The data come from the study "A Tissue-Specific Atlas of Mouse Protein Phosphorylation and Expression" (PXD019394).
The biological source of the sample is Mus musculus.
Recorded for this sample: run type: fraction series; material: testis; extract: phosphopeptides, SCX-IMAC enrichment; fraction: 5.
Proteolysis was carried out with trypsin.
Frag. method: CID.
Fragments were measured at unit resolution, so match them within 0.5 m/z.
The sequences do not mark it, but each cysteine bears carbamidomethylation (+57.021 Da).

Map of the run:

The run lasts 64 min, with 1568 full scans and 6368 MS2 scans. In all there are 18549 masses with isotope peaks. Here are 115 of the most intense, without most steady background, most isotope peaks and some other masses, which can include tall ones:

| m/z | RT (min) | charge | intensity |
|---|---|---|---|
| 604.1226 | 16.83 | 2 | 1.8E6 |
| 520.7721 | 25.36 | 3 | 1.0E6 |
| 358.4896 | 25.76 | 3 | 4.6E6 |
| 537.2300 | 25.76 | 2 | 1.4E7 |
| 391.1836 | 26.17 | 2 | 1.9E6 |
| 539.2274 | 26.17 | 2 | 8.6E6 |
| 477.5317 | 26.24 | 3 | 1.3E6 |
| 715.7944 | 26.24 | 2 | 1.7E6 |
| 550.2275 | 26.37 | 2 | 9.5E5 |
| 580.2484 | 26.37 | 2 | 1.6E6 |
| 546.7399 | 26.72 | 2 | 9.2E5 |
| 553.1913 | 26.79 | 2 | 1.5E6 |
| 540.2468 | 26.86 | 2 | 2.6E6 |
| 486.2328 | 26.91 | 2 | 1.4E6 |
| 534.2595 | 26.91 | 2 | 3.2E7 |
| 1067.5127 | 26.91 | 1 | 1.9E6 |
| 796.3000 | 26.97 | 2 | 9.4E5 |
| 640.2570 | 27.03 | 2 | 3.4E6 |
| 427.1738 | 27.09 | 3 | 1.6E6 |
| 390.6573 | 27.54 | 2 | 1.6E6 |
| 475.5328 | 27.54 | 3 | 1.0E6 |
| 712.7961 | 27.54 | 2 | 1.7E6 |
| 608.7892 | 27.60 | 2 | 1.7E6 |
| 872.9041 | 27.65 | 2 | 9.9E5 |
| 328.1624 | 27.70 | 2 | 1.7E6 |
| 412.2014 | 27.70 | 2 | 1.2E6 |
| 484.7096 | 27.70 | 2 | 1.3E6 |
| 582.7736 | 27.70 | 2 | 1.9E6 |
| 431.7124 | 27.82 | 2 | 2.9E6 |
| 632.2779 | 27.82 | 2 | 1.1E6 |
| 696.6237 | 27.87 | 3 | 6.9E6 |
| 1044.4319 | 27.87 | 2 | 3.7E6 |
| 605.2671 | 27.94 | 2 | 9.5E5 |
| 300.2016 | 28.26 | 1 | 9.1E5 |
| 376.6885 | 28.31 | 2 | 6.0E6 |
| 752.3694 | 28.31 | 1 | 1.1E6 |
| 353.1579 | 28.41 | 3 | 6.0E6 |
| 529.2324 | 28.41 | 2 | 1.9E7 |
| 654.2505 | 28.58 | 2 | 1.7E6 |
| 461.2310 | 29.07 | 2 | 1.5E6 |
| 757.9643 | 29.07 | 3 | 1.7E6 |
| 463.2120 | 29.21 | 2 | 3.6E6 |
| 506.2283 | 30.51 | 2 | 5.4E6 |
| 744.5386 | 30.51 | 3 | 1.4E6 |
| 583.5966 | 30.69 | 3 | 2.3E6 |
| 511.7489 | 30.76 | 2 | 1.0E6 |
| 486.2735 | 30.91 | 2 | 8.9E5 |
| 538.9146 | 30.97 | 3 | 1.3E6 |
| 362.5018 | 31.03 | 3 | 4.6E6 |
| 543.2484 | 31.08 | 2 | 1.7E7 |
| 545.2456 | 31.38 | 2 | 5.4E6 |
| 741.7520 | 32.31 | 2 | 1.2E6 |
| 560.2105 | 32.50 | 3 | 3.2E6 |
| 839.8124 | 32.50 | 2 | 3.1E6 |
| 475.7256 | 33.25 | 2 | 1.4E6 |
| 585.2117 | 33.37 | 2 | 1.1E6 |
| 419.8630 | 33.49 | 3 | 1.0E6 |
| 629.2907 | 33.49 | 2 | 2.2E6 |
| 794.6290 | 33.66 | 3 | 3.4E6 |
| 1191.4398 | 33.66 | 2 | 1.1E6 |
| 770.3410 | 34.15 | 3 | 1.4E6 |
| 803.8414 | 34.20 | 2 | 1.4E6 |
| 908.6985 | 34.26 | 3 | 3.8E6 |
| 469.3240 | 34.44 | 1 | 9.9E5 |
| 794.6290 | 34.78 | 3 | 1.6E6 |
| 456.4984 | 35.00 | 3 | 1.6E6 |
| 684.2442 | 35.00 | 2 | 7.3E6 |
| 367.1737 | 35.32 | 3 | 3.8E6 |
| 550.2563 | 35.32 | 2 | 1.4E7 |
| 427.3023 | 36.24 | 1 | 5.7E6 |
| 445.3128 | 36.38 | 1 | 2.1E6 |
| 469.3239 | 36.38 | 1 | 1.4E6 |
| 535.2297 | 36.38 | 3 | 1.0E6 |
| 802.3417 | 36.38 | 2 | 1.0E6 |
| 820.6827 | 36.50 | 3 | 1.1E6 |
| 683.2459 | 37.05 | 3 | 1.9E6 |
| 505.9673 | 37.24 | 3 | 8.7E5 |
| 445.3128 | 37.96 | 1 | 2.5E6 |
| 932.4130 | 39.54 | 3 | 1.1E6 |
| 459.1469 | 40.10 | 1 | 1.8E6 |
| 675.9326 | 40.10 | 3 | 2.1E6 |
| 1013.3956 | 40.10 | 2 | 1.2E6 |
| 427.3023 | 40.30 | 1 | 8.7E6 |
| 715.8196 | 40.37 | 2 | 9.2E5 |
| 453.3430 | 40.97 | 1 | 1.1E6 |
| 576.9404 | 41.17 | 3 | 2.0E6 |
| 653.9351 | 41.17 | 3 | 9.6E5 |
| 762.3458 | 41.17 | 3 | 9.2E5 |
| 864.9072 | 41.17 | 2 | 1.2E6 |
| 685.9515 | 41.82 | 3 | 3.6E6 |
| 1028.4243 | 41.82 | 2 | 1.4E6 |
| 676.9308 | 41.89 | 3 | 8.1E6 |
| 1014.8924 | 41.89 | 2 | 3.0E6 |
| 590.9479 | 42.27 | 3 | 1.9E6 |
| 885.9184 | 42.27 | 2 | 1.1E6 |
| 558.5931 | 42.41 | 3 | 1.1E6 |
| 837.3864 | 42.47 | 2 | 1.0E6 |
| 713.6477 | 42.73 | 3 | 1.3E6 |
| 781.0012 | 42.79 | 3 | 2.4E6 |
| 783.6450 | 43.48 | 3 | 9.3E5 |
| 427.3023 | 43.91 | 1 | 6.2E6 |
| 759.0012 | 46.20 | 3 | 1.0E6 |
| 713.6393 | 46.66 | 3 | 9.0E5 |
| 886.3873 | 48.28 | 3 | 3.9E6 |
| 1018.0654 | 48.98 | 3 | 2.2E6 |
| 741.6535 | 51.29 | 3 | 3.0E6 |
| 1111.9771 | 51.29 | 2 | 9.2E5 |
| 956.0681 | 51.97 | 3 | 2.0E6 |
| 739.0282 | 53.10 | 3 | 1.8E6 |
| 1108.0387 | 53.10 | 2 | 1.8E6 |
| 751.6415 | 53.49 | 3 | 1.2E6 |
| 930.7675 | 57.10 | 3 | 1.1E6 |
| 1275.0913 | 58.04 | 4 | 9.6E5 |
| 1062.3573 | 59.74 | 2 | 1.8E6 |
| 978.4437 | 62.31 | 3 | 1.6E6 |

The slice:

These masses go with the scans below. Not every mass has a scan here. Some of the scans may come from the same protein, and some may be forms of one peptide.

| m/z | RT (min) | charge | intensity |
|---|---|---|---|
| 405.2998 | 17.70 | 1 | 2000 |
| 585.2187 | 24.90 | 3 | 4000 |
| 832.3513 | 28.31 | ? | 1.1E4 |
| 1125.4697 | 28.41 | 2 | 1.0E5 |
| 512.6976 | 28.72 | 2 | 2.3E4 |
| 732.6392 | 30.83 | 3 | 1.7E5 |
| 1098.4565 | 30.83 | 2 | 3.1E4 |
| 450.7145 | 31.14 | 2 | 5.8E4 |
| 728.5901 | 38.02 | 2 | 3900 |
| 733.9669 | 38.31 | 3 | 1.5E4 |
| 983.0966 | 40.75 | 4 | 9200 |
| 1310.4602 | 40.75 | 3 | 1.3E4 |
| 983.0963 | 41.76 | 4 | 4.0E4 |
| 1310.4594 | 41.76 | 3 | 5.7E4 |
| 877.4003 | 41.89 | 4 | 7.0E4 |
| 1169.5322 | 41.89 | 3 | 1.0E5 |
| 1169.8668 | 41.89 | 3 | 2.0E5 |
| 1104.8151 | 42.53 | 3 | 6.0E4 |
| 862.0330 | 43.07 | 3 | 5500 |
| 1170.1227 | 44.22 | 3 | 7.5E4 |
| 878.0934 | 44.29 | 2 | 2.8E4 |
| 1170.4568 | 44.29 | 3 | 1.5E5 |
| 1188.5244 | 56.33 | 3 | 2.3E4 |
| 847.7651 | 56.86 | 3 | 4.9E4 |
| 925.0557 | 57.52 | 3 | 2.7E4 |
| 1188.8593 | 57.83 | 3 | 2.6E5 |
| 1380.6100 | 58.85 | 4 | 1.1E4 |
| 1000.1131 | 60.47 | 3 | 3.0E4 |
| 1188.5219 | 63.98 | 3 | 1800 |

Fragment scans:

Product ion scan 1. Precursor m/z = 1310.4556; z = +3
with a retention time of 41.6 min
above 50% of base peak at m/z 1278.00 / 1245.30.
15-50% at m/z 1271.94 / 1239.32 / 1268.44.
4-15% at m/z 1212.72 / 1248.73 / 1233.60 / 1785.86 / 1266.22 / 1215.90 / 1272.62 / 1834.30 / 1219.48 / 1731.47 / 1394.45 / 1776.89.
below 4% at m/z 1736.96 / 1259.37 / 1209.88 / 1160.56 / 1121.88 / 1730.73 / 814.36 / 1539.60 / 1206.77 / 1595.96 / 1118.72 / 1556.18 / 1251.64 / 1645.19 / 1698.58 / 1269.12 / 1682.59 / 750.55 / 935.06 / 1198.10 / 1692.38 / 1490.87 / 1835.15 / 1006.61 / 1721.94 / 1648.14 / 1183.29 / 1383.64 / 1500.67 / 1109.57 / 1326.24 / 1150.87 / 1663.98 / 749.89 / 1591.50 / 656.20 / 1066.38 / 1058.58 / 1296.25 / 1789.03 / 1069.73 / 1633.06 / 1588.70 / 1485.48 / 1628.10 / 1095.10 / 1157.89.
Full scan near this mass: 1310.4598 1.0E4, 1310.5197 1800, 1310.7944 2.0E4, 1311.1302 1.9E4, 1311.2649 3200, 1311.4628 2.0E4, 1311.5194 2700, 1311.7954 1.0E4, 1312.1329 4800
Assignment: ADS(ph)DGDLS(ph)ENDDGAGDLRS(ph)GDEEFRGEDDLCDSR
Confidence: likely
What each peak is: 656.20: b7-H3PO4, 814.36: y13 2+, 935.06: y16-H3PO4 2+, 1118.72: y18 2+, 1219.48: y22-H3PO4 2+, 1268.44: y22 2+, 1271.94: b23-H2O 2+, 1278.00: precursor-H3PO4 3+, 1326.24: y23 2+, 1394.45: b12, 1539.60: y27-H3PO4 2+, 1645.19: y28 2+, 1648.14: b30-H3PO4 2+, 1731.47: y30 2+, 1785.86: b32-H3PO4 2+

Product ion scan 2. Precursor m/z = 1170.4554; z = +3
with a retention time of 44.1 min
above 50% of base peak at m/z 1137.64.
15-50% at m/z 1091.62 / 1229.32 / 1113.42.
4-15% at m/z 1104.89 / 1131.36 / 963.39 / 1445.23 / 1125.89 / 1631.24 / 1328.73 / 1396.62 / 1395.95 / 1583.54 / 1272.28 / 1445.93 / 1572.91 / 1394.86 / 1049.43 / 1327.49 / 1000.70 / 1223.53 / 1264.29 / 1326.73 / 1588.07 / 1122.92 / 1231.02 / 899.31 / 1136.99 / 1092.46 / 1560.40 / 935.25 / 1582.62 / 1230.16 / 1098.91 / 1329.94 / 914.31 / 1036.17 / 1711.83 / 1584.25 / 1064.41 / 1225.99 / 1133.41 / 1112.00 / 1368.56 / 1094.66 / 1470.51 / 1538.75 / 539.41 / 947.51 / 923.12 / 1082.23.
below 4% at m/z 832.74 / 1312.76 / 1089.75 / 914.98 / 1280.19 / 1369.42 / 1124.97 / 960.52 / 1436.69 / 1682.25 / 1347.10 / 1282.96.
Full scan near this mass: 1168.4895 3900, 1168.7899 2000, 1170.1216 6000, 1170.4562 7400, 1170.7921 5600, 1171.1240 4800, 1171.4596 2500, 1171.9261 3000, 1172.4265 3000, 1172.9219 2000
Assignment: SCSGEVTMLCSAGAGDKPEEDPVS(ph)S(ph)EESTGFK with an M+1 precursor
Confidence: long shot
Next best: SCSGEVTMLCSAGAGDKPEEDPVSS(ph)EES(ph)TGFK with an M+1 precursor [long shot]; SCSGEVTMLCSAGAGDKPEEDPVS(ph)SEES(ph)TGFK with an M+1 precursor [long shot]; SCSGEVTMLCSAGAGDKPEEDPVSS(ph)EEST(ph)GFK with an M+1 precursor [long shot]
What each peak is, assuming the first: 539.41: y5, 914.31: y16-H3PO4 2+, 963.39: y16 2+, 1000.70: y18-H3PO4 2+, 1036.17: y19-H3PO4 2+, 1049.43: y18 2+, 1064.41: y20-H3PO4 2+, 1091.62: b21 2+, 1104.89: y20-NH3 2+ or y20-H2O 2+, 1113.42: y20 2+ or y9-H2O, 1131.36: y9, 1137.64: precursor-H3PO4 3+, 1223.53: y23-H3PO4 2+, 1229.32: y11-H3PO4, 1230.16: y11-H3PO4 iso1, 1280.19: y24-H3PO4 2+, 1327.49: y11, 1328.73: y24 2+, 1395.95: y26-H3PO4 2+, 1445.23: y26 2+, 1538.75: y29-H3PO4 2+, 1583.54: b16, 1631.24: y30 2+

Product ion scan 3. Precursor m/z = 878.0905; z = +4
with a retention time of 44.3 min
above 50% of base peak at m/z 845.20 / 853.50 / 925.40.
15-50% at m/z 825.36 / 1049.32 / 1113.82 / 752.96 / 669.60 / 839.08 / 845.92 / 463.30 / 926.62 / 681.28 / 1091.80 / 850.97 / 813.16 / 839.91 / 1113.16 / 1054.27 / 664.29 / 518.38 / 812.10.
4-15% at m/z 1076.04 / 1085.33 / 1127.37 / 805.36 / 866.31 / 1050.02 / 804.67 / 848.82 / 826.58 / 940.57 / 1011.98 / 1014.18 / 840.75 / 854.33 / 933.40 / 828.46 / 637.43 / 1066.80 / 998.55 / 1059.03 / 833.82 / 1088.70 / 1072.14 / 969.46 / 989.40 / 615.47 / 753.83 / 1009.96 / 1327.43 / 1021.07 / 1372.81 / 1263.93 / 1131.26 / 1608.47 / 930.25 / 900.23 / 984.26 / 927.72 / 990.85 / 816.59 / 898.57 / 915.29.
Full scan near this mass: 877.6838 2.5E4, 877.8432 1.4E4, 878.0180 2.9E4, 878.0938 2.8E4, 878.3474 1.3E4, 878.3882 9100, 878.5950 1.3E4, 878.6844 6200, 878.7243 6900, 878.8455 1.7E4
Assignment: SCSGEVTMLCSAGAGDKPEEDPVS(ph)SEES(ph)TGFK with an M+1 precursor
Confidence: long shot
Next best: SCSGEVTMLCSAGAGDKPEEDPVSSEES(ph)T(ph)GFK with an M+1 precursor [long shot]; SCSGEVTMLCSAGAGDKPEEDPVS(ph)SEEST(ph)GFK with an M+1 precursor [long shot]; SCSGEVTMLCSAGAGDKPEEDPVSS(ph)EES(ph)TGFK with an M+1 precursor [long shot]
What each peak is, assuming the first: 664.29: y11 2+, 681.28: y17 3+, 848.82: y23 3+, 853.50: precursor-H3PO4 4+, 866.31: y8-H3PO4, 930.25: y25 3+, 969.46: b19 2+, 990.85: y27-H2O 3+, 1021.07: y17 2+, 1049.32: y18 2+, 1059.03: y29 3+, 1076.04: y19-H2O 2+, 1085.33: y19 2+, 1091.80: b21 2+, 1113.82: y20 2+, 1131.26: y9 or b22-H2O 2+, 1327.43: y11, 1608.47: b30 2+

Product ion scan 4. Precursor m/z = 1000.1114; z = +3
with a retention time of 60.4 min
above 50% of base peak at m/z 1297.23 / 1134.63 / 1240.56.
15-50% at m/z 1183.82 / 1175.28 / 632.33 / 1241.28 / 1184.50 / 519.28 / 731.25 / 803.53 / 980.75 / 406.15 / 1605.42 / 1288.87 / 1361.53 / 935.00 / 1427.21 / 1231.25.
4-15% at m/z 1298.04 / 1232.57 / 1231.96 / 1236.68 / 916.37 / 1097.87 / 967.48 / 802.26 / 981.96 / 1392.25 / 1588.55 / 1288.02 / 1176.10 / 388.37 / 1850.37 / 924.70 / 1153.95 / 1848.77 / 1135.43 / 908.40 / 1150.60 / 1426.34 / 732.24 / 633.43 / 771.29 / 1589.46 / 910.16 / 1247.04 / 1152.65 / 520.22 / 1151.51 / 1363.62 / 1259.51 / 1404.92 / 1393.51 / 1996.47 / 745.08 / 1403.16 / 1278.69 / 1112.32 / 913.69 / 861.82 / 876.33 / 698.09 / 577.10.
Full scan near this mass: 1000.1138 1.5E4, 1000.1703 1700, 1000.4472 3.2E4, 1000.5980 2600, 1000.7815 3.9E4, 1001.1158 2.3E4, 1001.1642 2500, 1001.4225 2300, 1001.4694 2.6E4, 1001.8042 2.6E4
Assignment: TASPDGYDCYFDNVGGEFSNAVILQMK
Confidence: near certain
What each peak is: 406.15: y3, 519.28: y4, 520.22: y4 iso1, 632.33: y5, 633.43: y5 iso1, 731.25: y6, 732.24: y6 iso1, 802.26: y7, 803.53: b14 2+, 861.82: y16 2+, 916.37: y8, 924.70: b17 2+, 935.00: y17 2+, 967.48: b9, 1112.32: b10-H2O, 1134.63: b21 2+, 1150.60: y10, 1151.51: y10 iso1, 1153.95: y20 2+, 1175.28: b22-H2O 2+, 1183.82: b22 2+, 1231.96: b23-H2O 2+ or b23-NH3 2+, 1240.56: b23 2+, 1259.51: b11-H2O, 1288.02: b24-H2O 2+, 1297.23: b24 2+, 1392.25: b12, 1393.51: y13, 1605.42: b14, 1848.77: b17

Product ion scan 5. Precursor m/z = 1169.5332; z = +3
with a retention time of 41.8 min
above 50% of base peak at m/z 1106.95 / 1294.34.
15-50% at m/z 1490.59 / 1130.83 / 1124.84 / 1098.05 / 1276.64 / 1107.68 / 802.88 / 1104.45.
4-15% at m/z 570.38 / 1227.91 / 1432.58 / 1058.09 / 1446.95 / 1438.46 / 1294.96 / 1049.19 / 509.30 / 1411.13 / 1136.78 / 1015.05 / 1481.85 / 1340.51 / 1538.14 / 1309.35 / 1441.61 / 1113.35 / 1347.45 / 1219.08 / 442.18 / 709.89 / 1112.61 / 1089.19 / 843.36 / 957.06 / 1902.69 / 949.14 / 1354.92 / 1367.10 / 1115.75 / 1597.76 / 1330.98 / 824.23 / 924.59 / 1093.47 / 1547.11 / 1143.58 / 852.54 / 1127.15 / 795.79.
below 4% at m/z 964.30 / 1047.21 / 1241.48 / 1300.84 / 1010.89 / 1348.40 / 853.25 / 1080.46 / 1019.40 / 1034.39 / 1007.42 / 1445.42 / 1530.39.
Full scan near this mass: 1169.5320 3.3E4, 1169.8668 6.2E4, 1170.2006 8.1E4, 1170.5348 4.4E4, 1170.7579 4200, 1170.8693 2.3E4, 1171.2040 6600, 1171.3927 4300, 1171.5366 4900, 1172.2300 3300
Assignment: LAQTLSCDYNQPSPEVVSVAASS(ph)PTSS(ph)PPTKK
Confidence: toss-up
Next best: LAQTLSCDYNQPSPEVVSVAASS(ph)PTS(ph)SPPTKK [long shot]; LAQTLSCDYNQPSPEVVSVAAS(ph)SPTSS(ph)PPTKK [long shot]; LAQTLSCDYNQPSPEVVSVAASS(ph)PT(ph)SSPPTKK [long shot]
What each peak is, assuming the first: 509.30: b5-H2O, 570.38: y5, 709.89: y13 2+, 802.88: y15 2+, 852.54: y16 2+, 924.59: y9-H3PO4, 1015.05: y19 2+, 1058.09: y21-H3PO4 2+, 1098.05: y21-H2O 2+, 1106.95: y21 2+, 1219.08: y23-H2O 2+, 1227.91: y23 2+, 1276.64: y11, 1294.34: b11, 1300.84: y24-H2O 2+, 1347.45: y12, 1348.40: y12 iso1, 1367.10: y25 2+, 1438.46: y26-H2O 2+, 1441.61: y27-H3PO4 2+, 1446.95: y26 2+, 1481.85: y27-H2O 2+, 1490.59: y27 2+, 1547.11: y28 2+, 1597.76: y29 2+

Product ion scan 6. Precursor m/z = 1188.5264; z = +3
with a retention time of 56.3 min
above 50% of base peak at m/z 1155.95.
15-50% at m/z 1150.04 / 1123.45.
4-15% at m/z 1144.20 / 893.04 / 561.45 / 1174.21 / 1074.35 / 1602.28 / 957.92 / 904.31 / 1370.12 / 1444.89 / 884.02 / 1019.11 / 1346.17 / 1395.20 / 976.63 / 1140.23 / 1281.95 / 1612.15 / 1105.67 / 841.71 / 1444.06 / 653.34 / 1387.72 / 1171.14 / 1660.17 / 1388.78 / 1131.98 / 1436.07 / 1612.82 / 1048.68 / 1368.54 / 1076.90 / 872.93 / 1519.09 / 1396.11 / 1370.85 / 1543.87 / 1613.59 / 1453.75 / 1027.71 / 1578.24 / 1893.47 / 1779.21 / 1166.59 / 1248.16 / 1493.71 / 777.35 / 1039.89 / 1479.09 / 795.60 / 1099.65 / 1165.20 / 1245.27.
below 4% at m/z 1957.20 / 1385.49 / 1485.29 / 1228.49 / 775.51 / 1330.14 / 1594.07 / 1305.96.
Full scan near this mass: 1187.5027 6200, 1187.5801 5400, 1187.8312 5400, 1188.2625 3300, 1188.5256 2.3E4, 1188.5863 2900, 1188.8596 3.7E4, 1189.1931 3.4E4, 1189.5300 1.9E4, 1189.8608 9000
Assignment: GSINGYHVNGAINDAES(ph)VDSLS(ph)EGLETLSIDAR
Confidence: long shot
Next best: GSINGYHVNGAINDAESVDS(ph)LS(ph)EGLETLSIDAR [long shot]; GSINGYHVNGAINDAES(ph)VDS(ph)LSEGLETLSIDAR [long shot]; GS(ph)INGYHVNGAINDAESVDSLS(ph)EGLETLSIDAR [long shot]
What each peak is, assuming the first: 561.45: y5 or b17-H3PO4 3+, 893.04: y16 2+, 904.31: y8, 1048.68: b21-H3PO4 2+, 1074.35: y10, 1131.98: b22-H3PO4 2+, 1155.95: precursor-H3PO4 3+, 1245.27: b23 2+, 1346.17: b26-H3PO4 2+, 1368.54: y25 2+, 1370.12: y12, 1385.49: y13-H3PO4, 1395.20: b26 2+, 1519.09: y28-H3PO4 2+, 1602.28: b30 2+

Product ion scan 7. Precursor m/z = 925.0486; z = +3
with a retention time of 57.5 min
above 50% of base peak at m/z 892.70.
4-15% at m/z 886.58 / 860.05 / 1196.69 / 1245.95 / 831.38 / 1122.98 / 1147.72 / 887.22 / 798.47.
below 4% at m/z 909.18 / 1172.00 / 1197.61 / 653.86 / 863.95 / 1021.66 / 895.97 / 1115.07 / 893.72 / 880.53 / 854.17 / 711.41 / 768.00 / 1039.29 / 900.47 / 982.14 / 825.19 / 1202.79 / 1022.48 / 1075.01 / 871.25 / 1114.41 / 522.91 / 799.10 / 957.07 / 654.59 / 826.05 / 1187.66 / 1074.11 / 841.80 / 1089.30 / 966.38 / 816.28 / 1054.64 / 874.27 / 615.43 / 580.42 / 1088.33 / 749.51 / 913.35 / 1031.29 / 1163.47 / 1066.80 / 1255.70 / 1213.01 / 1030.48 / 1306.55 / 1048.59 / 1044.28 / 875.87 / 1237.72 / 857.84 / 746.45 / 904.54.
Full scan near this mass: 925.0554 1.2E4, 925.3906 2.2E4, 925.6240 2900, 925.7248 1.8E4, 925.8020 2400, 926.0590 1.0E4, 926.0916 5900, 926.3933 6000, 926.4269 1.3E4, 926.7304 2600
Assignment: SPVFS(ph)DEDS(ph)DLDFDIGKLEQQTK
Confidence: very likely
Next best: S(ph)PVFSDEDS(ph)DLDFDIGKLEQQTK [long shot]
What each peak is, assuming the first: 653.86: y11 2+, 860.05: y15-H3PO4 2+, 863.95: y21 3+, 892.70: precursor-H3PO4 3+, 909.18: y15 2+, 1122.98: y19-H3PO4 2+, 1172.00: y19 2+, 1196.69: y20-H3PO4 2+, 1245.95: y20 2+ or y21-H3PO4 2+

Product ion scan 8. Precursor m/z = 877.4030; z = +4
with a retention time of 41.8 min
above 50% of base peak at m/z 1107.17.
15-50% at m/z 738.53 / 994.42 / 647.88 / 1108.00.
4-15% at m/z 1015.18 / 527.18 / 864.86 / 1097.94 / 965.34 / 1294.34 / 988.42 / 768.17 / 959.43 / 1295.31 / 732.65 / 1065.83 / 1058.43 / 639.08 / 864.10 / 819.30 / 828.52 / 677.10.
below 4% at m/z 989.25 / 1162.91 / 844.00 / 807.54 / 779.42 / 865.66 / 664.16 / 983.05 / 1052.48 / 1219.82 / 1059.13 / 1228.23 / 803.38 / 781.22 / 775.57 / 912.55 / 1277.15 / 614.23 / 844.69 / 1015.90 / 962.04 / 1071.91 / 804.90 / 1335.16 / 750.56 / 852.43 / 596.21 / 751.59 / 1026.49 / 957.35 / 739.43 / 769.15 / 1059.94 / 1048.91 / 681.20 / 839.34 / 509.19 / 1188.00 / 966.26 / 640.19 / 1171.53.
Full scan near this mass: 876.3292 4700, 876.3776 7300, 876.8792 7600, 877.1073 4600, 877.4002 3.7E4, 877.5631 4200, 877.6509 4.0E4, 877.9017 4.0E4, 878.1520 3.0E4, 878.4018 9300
Assignment: LAQTLSCDYNQPSPEVVSVAASS(ph)PTSS(ph)PPTKK
Confidence: long shot
Next best: LAQTLSCDYNQPSPEVVS(ph)VAASSPTSS(ph)PPTKK [long shot]; LAQTLSCDYNQPSPEVVSVAAS(ph)SPTSS(ph)PPTKK [long shot]; LAQTLSCDYNQPSPEVVSVAASS(ph)PTS(ph)SPPTKK [long shot]
What each peak is, assuming the first: 527.18: b5, 614.23: b6, 647.88: b11 2+, 738.53: y21 3+, 994.42: y27 3+, 1015.18: y19 2+, 1052.48: b9, 1107.17: y21 2+, 1228.23: y23 2+

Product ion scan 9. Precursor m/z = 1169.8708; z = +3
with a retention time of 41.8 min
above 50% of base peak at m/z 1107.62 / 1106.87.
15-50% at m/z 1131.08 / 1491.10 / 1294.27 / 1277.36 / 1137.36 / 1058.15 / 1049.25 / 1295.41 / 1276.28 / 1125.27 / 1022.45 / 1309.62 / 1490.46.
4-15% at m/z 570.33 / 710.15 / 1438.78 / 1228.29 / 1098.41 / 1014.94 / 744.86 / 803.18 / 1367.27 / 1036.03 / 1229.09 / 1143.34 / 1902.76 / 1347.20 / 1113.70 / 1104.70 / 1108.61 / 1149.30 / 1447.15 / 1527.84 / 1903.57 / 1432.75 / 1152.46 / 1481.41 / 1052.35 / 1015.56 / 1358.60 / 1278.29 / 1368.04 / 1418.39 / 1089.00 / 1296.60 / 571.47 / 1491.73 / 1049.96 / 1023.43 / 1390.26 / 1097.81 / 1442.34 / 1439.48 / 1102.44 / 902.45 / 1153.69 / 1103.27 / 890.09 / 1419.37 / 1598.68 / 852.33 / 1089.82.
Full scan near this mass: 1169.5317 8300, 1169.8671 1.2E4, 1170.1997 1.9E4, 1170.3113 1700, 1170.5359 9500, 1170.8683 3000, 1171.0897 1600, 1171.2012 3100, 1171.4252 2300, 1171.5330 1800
Assignment: LAQTLSCDYNQPSPEVVSVAASS(ph)PTSS(ph)PPTKK with an M+1 precursor
Confidence: long shot
Next best: LAQTLSCDYNQPSPEVVS(ph)VAASSPTSS(ph)PPTKK with an M+1 precursor [long shot]; LAQTLSCDYNQPSPEVVSVAASSPTS(ph)S(ph)PPTKK with an M+1 precursor [long shot]; LAQTLSCDYNQPSPEVVSVAAS(ph)SPTSS(ph)PPTKK with an M+1 precursor [long shot]
What each peak is, assuming the first: 570.33: y5, 571.47: y5 iso1, 710.15: y14-H3PO4 2+ or y13 2+, 803.18: y16-H3PO4 2+ or y15 2+, 852.33: y16 2+, 1014.94: y19 2+, 1022.45: y9, 1023.43: y9 iso1, 1036.03: b19-H2O 2+, 1052.35: b9, 1058.15: y21-H3PO4 2+ or y20 2+, 1098.41: y21-NH3 2+ or y21-H2O 2+, 1106.87: y21 2+, 1137.36: precursor-H3PO4 3+, 1149.30: b10-NH3, 1228.29: y23 2+, 1276.28: y11, 1277.36: b11-NH3, 1278.29: b11-NH3 iso1, 1294.27: b11, 1295.41: b11 iso1, 1309.62: y24 2+, 1367.27: y25 2+, 1418.39: y13, 1419.37: y13 iso1, 1447.15: y26 2+, 1491.10: y27 2+, 1902.76: b17, 1903.57: b17 iso1

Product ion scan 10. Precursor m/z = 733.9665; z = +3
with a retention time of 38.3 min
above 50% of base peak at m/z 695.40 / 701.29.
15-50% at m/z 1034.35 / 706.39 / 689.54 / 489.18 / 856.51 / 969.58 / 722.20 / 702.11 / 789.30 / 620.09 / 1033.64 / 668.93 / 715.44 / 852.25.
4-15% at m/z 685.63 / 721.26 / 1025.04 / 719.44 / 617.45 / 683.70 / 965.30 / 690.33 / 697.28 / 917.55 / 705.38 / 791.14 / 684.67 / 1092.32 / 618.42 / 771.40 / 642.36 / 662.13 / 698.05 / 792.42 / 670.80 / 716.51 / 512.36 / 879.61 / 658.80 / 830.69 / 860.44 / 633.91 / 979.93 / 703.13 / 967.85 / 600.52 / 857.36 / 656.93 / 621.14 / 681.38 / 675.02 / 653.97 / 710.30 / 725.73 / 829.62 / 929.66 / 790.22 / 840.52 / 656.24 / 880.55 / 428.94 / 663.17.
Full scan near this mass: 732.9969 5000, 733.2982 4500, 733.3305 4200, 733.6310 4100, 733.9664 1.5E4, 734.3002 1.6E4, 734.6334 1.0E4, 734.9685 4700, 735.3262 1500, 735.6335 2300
Assignment: SCSGEVTMLCSAGAGDKPEED
Confidence: near certain
What each peak is: 489.18: y4, 617.45: y5, 620.09: b6, 621.14: b6 iso1, 642.36: b12 2+, 670.80: b13 2+, 697.28: b14-H2O 2+, 706.39: b14 2+, 721.26: b7, 789.30: y7, 790.22: y7 iso1, 791.14: y15 2+, 792.42: b16 2+, 840.52: y16 2+, 852.25: b8, 856.51: b17 2+, 860.44: y8, 917.55: y9, 965.30: b9, 969.58: b19 2+, 1025.04: b20-H2O 2+, 1034.35: b20 2+

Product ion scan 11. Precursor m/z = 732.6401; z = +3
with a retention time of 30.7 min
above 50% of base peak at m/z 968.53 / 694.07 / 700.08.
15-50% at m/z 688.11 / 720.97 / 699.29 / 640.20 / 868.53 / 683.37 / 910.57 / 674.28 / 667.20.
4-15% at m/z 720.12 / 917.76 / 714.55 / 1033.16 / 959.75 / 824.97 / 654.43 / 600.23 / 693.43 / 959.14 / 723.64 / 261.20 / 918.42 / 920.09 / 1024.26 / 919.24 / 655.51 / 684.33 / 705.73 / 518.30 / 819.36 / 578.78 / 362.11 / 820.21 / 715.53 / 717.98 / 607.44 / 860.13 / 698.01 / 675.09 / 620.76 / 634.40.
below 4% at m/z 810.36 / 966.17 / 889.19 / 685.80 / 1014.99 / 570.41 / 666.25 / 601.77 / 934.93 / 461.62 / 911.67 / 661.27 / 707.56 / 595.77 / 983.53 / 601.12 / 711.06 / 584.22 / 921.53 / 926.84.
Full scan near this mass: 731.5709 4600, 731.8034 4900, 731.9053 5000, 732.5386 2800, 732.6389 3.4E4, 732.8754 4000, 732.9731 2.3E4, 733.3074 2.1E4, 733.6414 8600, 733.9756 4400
Assignment: METVSNASSSS(ph)NPSS(ph)PGRIK
Confidence: toss-up
Next best: METVSNASS(ph)SSNPSS(ph)PGRIK [long shot]; METVSNASSS(ph)SNPSS(ph)PGRIK [long shot]; METVSNASSSS(ph)NPS(ph)SPGRIK [long shot]
What each peak is, assuming the first: 261.20: b2, 362.11: b3, 570.41: y5, 601.77: y10 2+, 640.20: y12-H3PO4 2+ or y18-H2O 3+, 700.08: precursor-H3PO4 3+, 824.97: y15 2+, 868.53: y16 2+, 917.76: y17 2+, 921.53: y8, 968.53: y18 2+, 1033.16: y19 2+

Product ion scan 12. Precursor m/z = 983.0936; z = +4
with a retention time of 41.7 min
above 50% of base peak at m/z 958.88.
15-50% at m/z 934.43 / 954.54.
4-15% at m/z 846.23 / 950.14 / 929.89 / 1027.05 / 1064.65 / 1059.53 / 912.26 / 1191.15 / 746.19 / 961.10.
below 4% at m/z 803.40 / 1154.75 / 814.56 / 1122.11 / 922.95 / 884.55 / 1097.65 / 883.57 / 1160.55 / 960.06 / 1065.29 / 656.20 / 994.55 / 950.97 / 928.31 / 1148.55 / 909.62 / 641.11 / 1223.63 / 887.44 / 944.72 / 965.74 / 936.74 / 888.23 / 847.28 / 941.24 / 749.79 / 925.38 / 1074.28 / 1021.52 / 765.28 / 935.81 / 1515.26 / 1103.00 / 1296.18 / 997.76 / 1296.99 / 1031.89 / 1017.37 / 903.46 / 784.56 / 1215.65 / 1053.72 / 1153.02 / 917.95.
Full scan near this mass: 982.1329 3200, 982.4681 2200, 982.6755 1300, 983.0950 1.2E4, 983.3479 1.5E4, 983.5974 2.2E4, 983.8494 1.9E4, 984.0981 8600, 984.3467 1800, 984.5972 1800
Assignment: ADS(ph)DGDLS(ph)ENDDGAGDLRS(ph)GDEEFRGEDDLCDSR
Confidence: likely
Next best: ADS(ph)DGDLS(ph)ENDDGAGDLRSGDEEFRGEDDLCDS(ph)R [long shot]
What each peak is, assuming the first: 656.20: b7-H3PO4, 746.19: y18 3+, 803.40: y20 3+, 814.56: y13 2+, 846.23: y22 3+, 884.55: y23 3+, 958.88: precursor-H3PO4 4+, 1059.53: y27 3+, 1154.75: y30 3+

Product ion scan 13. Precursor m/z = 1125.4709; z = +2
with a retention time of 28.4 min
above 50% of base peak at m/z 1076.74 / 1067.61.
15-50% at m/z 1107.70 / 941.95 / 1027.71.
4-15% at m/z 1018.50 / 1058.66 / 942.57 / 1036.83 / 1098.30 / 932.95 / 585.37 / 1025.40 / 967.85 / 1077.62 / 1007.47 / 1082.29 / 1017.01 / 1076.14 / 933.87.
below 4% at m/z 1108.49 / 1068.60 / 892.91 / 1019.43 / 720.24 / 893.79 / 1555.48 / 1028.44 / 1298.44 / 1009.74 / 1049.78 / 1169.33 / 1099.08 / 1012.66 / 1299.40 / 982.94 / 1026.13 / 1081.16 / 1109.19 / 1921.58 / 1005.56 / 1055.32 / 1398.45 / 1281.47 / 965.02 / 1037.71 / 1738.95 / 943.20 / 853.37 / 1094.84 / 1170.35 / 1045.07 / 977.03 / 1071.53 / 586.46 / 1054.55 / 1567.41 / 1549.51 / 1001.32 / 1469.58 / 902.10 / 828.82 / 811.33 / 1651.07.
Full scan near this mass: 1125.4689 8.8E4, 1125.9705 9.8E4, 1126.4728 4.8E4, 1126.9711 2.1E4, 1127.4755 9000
Assignment: AES(ph)PETSAVESTQST(ph)PQKGR
Confidence: likely
Next best: AES(ph)PETSAVESTQS(ph)TPQKGR [long shot]; AES(ph)PETSAVEST(ph)QSTPQKGR [long shot]
What each peak is, assuming the first: 585.37: y5, 586.46: y5 iso1, 892.91: y17-H3PO4 2+, 932.95: y17-H2O 2+, 941.95: y17 2+, 1025.40: y18 2+, 1071.53: y10-H3PO4, 1076.74: precursor-H3PO4 2+, 1169.33: y10, 1170.35: y10 iso1, 1298.44: y11

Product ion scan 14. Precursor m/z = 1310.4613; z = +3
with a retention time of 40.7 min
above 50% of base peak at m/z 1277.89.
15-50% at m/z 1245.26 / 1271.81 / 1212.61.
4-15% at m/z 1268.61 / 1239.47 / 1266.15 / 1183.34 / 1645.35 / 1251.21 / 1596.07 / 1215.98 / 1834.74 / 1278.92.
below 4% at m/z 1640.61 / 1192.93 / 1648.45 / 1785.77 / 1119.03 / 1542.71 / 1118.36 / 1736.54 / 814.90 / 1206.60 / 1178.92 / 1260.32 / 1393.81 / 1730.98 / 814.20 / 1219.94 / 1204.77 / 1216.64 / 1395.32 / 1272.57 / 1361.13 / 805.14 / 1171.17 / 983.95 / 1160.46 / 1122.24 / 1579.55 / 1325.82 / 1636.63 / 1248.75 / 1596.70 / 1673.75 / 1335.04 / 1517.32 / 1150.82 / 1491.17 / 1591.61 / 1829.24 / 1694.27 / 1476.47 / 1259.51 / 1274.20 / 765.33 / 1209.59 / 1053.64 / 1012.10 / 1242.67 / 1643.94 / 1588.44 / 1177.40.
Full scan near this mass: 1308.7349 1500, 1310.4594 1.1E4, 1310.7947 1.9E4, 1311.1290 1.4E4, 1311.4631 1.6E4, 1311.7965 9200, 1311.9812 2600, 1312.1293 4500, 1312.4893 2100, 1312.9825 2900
Assignment: ADS(ph)DGDLS(ph)ENDDGAGDLRS(ph)GDEEFRGEDDLCDSR
Confidence: very likely
What each peak is: 983.95: y16 2+, 1118.36: y18 2+, 1192.93: y31 3+, 1204.77: y20 2+, 1216.64: b22 2+, 1268.61: y22 2+, 1271.81: b23-H2O 2+, 1277.89: precursor-H3PO4 3+, 1596.07: y28-H3PO4 2+, 1640.61: b29 2+, 1645.35: y28 2+, 1648.45: b30-H3PO4 2+, 1785.77: b32-H3PO4 2+, 1834.74: b32 2+

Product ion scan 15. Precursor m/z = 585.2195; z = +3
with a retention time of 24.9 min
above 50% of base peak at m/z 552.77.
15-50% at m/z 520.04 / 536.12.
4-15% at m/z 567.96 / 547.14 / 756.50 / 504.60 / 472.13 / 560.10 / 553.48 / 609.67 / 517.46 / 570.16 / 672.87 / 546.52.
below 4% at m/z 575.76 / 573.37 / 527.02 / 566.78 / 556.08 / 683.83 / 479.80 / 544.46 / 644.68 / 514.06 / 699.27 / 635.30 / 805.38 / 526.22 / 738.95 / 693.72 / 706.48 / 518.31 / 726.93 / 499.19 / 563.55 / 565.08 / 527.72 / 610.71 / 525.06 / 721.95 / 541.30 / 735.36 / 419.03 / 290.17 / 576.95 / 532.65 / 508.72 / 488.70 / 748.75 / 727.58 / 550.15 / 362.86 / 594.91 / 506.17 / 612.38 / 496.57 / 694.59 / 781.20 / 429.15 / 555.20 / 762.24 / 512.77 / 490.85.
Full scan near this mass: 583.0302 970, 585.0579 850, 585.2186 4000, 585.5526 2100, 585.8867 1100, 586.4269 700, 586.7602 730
Assignment: SGS(ph)GS(ph)GGASAKEAQEDR
Confidence: likely
Next best: S(ph)GSGS(ph)GGASAKEAQEDR [long shot]; SGS(ph)GSGGAS(ph)AKEAQEDR [long shot]
What each peak is, assuming the first: 517.46: y9 2+, 520.04: b12-H3PO4 2+, 536.12: b5, 547.14: y4, 552.77: precursor-H3PO4 3+, 672.87: y14-H3PO4 2+, 683.83: b15-H3PO4 2+, 756.50: y15-H3PO4 2+, 805.38: y15 2+

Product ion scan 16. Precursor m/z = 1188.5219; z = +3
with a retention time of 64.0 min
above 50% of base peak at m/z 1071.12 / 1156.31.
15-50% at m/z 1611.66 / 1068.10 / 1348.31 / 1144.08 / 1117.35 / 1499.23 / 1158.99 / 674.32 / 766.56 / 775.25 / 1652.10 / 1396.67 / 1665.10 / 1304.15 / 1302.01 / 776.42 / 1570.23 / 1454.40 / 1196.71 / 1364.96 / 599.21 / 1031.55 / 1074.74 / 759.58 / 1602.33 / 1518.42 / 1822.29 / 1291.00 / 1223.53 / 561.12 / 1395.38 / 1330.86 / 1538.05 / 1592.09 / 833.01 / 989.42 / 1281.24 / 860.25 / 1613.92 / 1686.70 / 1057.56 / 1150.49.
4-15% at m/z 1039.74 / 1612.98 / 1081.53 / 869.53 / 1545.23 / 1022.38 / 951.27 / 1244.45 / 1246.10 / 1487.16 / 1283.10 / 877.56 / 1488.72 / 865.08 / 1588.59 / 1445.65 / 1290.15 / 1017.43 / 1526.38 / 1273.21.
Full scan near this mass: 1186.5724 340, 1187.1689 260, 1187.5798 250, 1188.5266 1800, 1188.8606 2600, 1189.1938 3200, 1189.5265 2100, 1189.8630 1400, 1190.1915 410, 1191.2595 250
Assignment: GS(ph)INGYHVNGAINDAES(ph)VDSLSEGLETLSIDAR
Confidence: long shot
Next best: GS(ph)INGYHVNGAINDAESVDS(ph)LSEGLETLSIDAR [long shot]; GS(ph)INGYHVNGAINDAESVDSLS(ph)EGLETLSIDAR [long shot]; GSINGY(ph)HVNGAINDAES(ph)VDSLSEGLETLSIDAR [long shot]
What each peak is, assuming the first: 561.12: y5, 674.32: y6, 775.25: y7, 1017.43: y9, 1022.38: b9, 1057.56: y10-NH3, 1074.74: y10, 1150.49: b11, 1156.31: precursor-H3PO4 3+, 1158.99: y22-H3PO4 2+, 1196.71: b23-H3PO4 2+, 1330.86: b25 2+, 1395.38: b26 2+, 1396.67: b27-H3PO4 2+, 1445.65: b27 2+, 1602.33: b30 2+

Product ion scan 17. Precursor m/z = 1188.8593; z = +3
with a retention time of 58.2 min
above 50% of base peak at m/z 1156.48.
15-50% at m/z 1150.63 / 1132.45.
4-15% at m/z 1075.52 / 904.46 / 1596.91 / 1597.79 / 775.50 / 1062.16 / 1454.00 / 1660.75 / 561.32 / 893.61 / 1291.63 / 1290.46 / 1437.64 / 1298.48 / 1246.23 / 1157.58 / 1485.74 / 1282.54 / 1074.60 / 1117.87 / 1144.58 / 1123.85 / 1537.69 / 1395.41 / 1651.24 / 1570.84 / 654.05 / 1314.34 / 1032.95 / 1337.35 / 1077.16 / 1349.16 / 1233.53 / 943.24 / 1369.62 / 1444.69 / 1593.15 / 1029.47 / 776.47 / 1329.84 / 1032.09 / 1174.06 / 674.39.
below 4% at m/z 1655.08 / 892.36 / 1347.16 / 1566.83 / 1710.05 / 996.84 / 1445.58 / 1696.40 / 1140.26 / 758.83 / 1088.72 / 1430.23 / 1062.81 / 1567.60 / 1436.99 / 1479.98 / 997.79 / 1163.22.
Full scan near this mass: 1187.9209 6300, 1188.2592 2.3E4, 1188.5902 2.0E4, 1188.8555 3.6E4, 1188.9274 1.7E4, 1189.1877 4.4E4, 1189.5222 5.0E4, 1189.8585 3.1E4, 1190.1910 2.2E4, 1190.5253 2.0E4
Assignment: GSINGYHVNGAINDAES(ph)VDS(ph)LSEGLETLSIDAR with an M+1 precursor
Confidence: long shot
Next best: GS(ph)INGYHVNGAINDAESVDS(ph)LSEGLETLSIDAR with an M+1 precursor [long shot]; GSINGY(ph)HVNGAINDAESVDS(ph)LSEGLETLSIDAR with an M+1 precursor [long shot]; GS(ph)INGYHVNGAINDAES(ph)VDSLSEGLETLSIDAR with an M+1 precursor [long shot]
What each peak is, assuming the first: 561.32: y5, 674.39: y6, 775.50: y7, 776.47: y7 iso1, 904.46: y8, 1074.60: y10, 1088.72: b21-H3PO4 2+, 1132.45: b22-H3PO4 2+, 1437.64: y27-H3PO4 2+, 1570.84: y14, 1596.91: y29 2+

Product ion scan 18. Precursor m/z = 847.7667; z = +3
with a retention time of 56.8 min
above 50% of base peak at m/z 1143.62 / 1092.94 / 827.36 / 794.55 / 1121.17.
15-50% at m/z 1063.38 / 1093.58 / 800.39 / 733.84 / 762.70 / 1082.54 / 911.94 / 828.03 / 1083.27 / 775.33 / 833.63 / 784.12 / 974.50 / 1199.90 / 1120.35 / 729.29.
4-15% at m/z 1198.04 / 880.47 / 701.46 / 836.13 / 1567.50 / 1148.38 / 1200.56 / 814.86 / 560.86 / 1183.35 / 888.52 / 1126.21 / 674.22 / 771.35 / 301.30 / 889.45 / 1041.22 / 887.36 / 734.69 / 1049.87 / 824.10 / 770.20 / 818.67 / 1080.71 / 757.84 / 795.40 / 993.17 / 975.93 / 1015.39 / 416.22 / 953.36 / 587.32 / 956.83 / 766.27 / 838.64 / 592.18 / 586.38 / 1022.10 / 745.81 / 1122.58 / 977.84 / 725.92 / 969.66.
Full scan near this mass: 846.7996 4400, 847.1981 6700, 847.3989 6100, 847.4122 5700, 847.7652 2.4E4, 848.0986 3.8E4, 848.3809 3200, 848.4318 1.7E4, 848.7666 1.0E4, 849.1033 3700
Assignment: (carb)-VLTPTQVMNRPSSISWDGLDPGK
Confidence: likely
What each peak is: 301.30: y3, 416.22: y4, 586.38: y6, 701.46: y7, 729.29: y20 3+, 757.84: y14 2+, 794.55: y22-H2O 3+, 800.39: y22 3+, 814.86: y15 2+, 828.03: b15 2+, 880.47: y16 2+, 887.36: y8, 911.94: b16-H2O 2+, 969.66: b17-H2O 2+, 974.50: y9, 1063.38: b19 2+, 1092.94: y20 2+, 1121.17: b20 2+, 1143.62: y21 2+, 1198.04: b22 2+, 1200.56: y22 2+

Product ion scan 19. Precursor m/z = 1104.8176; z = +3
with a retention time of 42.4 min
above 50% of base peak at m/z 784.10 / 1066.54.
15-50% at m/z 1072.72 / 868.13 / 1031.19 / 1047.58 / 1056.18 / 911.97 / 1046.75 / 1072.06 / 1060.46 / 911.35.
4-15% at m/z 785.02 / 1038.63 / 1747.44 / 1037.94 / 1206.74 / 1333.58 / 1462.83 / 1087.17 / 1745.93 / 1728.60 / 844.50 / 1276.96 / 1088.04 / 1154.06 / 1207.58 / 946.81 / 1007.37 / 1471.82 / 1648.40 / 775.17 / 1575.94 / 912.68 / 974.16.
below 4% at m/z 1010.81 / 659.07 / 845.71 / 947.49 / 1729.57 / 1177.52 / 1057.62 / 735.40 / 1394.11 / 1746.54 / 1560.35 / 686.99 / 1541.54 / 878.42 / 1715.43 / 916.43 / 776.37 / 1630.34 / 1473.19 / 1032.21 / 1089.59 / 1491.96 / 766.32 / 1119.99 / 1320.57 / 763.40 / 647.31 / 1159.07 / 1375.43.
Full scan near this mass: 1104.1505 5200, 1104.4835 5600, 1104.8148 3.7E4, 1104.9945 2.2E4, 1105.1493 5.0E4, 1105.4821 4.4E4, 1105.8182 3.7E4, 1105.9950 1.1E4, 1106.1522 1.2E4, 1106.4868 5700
Assignment: GNLSCDSS(ph)PSS(ph)PAASPAPPGPSSEAPRPLFSK
Confidence: toss-up
Next best: GNLSCDS(ph)SPSS(ph)PAASPAPPGPSSEAPRPLFSK [long shot]; GNLSCDSS(ph)PS(ph)SPAASPAPPGPSSEAPRPLFSK [long shot]
What each peak is, assuming the first: 647.31: b6, 686.99: y13 2+, 735.40: y14 2+, 784.10: y15 2+, 844.50: y7, 868.13: y17 2+, 911.97: y18 2+, 1031.19: y21 2+, 1072.06: precursor-H3PO4 3+, 1206.74: y24 2+, 1333.58: y26 2+, 1728.60: b17-H2O, 1729.57: b17-H2O iso1, 1746.54: b17

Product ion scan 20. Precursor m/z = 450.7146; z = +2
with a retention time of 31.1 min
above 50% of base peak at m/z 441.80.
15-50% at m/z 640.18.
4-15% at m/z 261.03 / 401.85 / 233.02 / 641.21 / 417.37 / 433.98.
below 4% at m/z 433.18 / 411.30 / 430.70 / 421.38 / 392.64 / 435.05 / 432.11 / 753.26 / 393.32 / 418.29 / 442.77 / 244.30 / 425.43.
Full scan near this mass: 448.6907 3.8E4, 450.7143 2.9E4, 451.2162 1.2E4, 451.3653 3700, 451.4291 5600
Assignment: FLTQS(ph)PK
Confidence: toss-up
What each peak is: 233.02: a2, 261.03: b2, 411.30: y3, 441.80: precursor-H2O 2+, 640.18: y5, 641.21: y5 iso1

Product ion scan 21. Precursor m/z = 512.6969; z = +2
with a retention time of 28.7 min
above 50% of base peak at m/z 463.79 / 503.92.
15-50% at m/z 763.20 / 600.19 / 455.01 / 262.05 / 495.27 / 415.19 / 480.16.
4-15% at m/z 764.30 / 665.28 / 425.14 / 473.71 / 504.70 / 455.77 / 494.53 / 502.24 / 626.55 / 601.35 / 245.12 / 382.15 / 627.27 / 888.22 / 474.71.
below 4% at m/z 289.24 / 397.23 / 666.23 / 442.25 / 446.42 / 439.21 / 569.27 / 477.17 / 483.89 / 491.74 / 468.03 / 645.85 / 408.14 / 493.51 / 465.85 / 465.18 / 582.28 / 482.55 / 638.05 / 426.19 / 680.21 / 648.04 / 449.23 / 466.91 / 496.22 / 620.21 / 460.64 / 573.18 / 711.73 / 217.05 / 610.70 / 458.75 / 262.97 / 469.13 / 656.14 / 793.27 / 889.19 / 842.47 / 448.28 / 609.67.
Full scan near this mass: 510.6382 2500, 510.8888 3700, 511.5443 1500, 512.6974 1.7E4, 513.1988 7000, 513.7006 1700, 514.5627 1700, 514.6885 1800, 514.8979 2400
Assignment: FNYSGS(ph)GGR
Confidence: near certain
What each peak is: 245.12: b2-NH3, 262.05: b2, 289.24: y3, 382.15: y7 2+, 397.23: a3, 408.14: b3-NH3, 415.19: y5-H3PO4, 425.14: b3, 426.19: b3 iso1, 463.79: precursor-H3PO4 2+, 495.27: b4-NH3 or y5-H2O, 502.24: y6-H3PO4, 503.92: precursor-H2O 2+, 569.27: b5, 600.19: y6, 601.35: y6 iso1, 665.28: y7-H3PO4, 666.23: y7-H3PO4 iso1, 763.20: y7, 764.30: y7 iso1

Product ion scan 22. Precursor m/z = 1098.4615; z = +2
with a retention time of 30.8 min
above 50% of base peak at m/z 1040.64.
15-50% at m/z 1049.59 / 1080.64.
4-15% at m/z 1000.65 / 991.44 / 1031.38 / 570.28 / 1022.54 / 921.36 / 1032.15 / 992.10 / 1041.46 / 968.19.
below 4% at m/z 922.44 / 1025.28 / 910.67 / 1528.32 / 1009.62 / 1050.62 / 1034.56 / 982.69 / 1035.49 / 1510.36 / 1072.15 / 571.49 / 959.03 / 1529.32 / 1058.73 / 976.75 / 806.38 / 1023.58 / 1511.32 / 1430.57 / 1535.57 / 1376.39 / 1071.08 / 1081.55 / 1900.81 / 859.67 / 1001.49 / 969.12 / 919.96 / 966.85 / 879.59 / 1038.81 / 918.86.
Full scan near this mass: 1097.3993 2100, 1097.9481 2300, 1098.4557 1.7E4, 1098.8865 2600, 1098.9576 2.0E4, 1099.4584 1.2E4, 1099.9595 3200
Assignment: METVSNASSSSNPS(ph)S(ph)PGRIK
Confidence: long shot
Next best: METVSNASSS(ph)SNPSS(ph)PGRIK [long shot]; METVSNASS(ph)SSNPSS(ph)PGRIK [long shot]; METVSNASSSS(ph)NPSS(ph)PGRIK [long shot]
What each peak is, assuming the first: 570.28: y5, 806.38: y7-H3PO4, 1049.59: precursor-H3PO4 2+, 1528.32: b15-H3PO4, 1529.32: b15-H3PO4 iso1

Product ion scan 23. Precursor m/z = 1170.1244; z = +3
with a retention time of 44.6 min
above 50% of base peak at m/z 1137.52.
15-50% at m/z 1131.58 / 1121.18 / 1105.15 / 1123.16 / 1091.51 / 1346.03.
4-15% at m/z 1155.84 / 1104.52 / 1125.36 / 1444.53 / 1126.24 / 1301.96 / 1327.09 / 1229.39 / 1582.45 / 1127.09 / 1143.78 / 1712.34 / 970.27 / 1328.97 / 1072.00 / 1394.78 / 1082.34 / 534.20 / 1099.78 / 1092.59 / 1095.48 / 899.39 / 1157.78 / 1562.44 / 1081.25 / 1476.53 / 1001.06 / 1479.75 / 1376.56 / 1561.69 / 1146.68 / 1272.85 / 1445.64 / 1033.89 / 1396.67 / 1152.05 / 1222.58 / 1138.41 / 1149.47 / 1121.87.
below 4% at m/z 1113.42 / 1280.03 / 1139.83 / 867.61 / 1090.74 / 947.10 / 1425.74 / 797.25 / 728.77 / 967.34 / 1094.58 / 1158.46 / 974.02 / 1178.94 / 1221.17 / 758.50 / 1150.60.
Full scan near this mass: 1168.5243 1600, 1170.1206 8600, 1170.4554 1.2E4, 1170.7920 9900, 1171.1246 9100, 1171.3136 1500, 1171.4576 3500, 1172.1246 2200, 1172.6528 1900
Assignment: SCSGEVTMLCSAGAGDKPEEDPVS(ph)S(ph)EESTGFK
Confidence: long shot
Next best: SCSGEVTMLCSAGAGDKPEEDPVSS(ph)EES(ph)TGFK [long shot]; SCSGEVTMLCSAGAGDKPEEDPVS(ph)SEES(ph)TGFK [long shot]; SCSGEVTMLCSAGAGDKPEEDPVSS(ph)EEST(ph)GFK [long shot]
What each peak is, assuming the first: 797.25: y7, 1091.51: b21 2+, 1104.52: y20-H2O 2+, 1125.36: b10, 1126.24: b10 iso1, 1131.58: y9 or b22-NH3 2+, 1137.52: precursor-H3PO4 3+, 1229.39: y11-H3PO4, 1280.03: y24-H3PO4 2+, 1328.97: y24 2+, 1346.03: y25-H3PO4 2+, 1394.78: y25 2+

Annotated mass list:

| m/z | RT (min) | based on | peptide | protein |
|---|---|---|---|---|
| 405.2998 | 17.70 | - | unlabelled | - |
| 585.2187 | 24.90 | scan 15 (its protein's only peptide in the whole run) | SGS(ph)GS(ph)GGASAKEAQEDR (site uncertain) | Wnk1 (rests on one peptide) |
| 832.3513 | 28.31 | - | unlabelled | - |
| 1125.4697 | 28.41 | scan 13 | AES(ph)PETSAVESTQST(ph)PQKGR (site uncertain) | Pds5b |
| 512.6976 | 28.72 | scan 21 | FNYSGS(ph)GGR | Ilf3 |
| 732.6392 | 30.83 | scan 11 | METVSNASSSS(ph)NPSS(ph)PGRIK (only a guess) | Pds5b, if the peptide is right |
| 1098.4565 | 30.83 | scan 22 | METVSNASSSSNPS(ph)S(ph)PGRIK (only a guess) | Pds5b, if the peptide is right |
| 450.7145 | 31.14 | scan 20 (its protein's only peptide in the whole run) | FLTQS(ph)PK (only a guess) | Lyst, if the peptide is right (rests on one peptide) |
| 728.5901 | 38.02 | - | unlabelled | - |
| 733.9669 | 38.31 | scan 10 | SCSGEVTMLCSAGAGDKPEED | Pwwp3a |
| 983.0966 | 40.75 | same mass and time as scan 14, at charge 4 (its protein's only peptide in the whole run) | ADS(ph)DGDLS(ph)ENDDGAGDLRS(ph)GDEEFRGEDDLCDSR | Akap8 (rests on one peptide) |
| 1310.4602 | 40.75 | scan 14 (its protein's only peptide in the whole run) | ADS(ph)DGDLS(ph)ENDDGAGDLRS(ph)GDEEFRGEDDLCDSR | Akap8 (rests on one peptide) |
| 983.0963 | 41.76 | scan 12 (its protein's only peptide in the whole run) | ADS(ph)DGDLS(ph)ENDDGAGDLRS(ph)GDEEFRGEDDLCDSR (site uncertain) | Akap8 (rests on one peptide) |
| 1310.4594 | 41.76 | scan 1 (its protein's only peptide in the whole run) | ADS(ph)DGDLS(ph)ENDDGAGDLRS(ph)GDEEFRGEDDLCDSR (uncertain) | Akap8, if the peptide is right (rests on one peptide) |
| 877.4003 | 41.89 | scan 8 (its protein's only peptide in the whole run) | LAQTLSCDYNQPSPEVVSVAASS(ph)PTSS(ph)PPTKK (only a guess) | Syne2, if the peptide is right (rests on one peptide) |
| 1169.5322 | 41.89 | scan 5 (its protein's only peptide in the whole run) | LAQTLSCDYNQPSPEVVSVAASS(ph)PTSS(ph)PPTKK (uncertain) | Syne2, if the peptide is right (rests on one peptide) |
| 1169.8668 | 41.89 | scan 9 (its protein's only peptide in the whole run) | LAQTLSCDYNQPSPEVVSVAASS(ph)PTSS(ph)PPTKK with an M+1 precursor (only a guess) | Syne2, if the peptide is right (rests on one peptide) |
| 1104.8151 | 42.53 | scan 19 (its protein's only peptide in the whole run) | GNLSCDSS(ph)PSS(ph)PAASPAPPGPSSEAPRPLFSK (only a guess) | Marf1, if the peptide is right (rests on one peptide) |
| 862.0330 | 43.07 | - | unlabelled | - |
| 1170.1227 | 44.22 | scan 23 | SCSGEVTMLCSAGAGDKPEEDPVS(ph)S(ph)EESTGFK (only a guess) | Pwwp3a, if the peptide is right |
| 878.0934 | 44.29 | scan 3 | SCSGEVTMLCSAGAGDKPEEDPVS(ph)SEES(ph)TGFK with an M+1 precursor (only a guess) | Pwwp3a, if the peptide is right |
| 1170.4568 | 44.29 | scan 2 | SCSGEVTMLCSAGAGDKPEEDPVS(ph)S(ph)EESTGFK with an M+1 precursor (site uncertain) | Pwwp3a |
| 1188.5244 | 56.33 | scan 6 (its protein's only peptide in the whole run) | GSINGYHVNGAINDAES(ph)VDSLS(ph)EGLETLSIDAR (site uncertain) | Spats2 (rests on one peptide) |
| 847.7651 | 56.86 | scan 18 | (carb)-VLTPTQVMNRPSSISWDGLDPGK (uncertain) | Pebp1, if the peptide is right |
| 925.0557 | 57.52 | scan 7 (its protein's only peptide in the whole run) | SPVFS(ph)DEDS(ph)DLDFDIGKLEQQTK (site uncertain) | Mphosph10 (rests on one peptide) |
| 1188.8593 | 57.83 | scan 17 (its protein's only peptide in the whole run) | GSINGYHVNGAINDAES(ph)VDS(ph)LSEGLETLSIDAR with an M+1 precursor (only a guess) | Spats2, if the peptide is right (rests on one peptide) |
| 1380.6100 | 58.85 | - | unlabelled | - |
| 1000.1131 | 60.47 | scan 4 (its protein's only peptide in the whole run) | TASPDGYDCYFDNVGGEFSNAVILQMK | Ptgr1 (rests on one peptide) |
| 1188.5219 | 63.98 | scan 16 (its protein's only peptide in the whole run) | GS(ph)INGYHVNGAINDAES(ph)VDSLSEGLETLSIDAR (only a guess) | Spats2, if the peptide is right (rests on one peptide) |

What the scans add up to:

- Scans 2 and 10: 2 peptides of PWWP domain-containing DNA repair factor 3A (Pwwp3a, Q6DID5). These scans cover residues 322-353 of its 682 residues. Scans 3 and 23 may belong here too.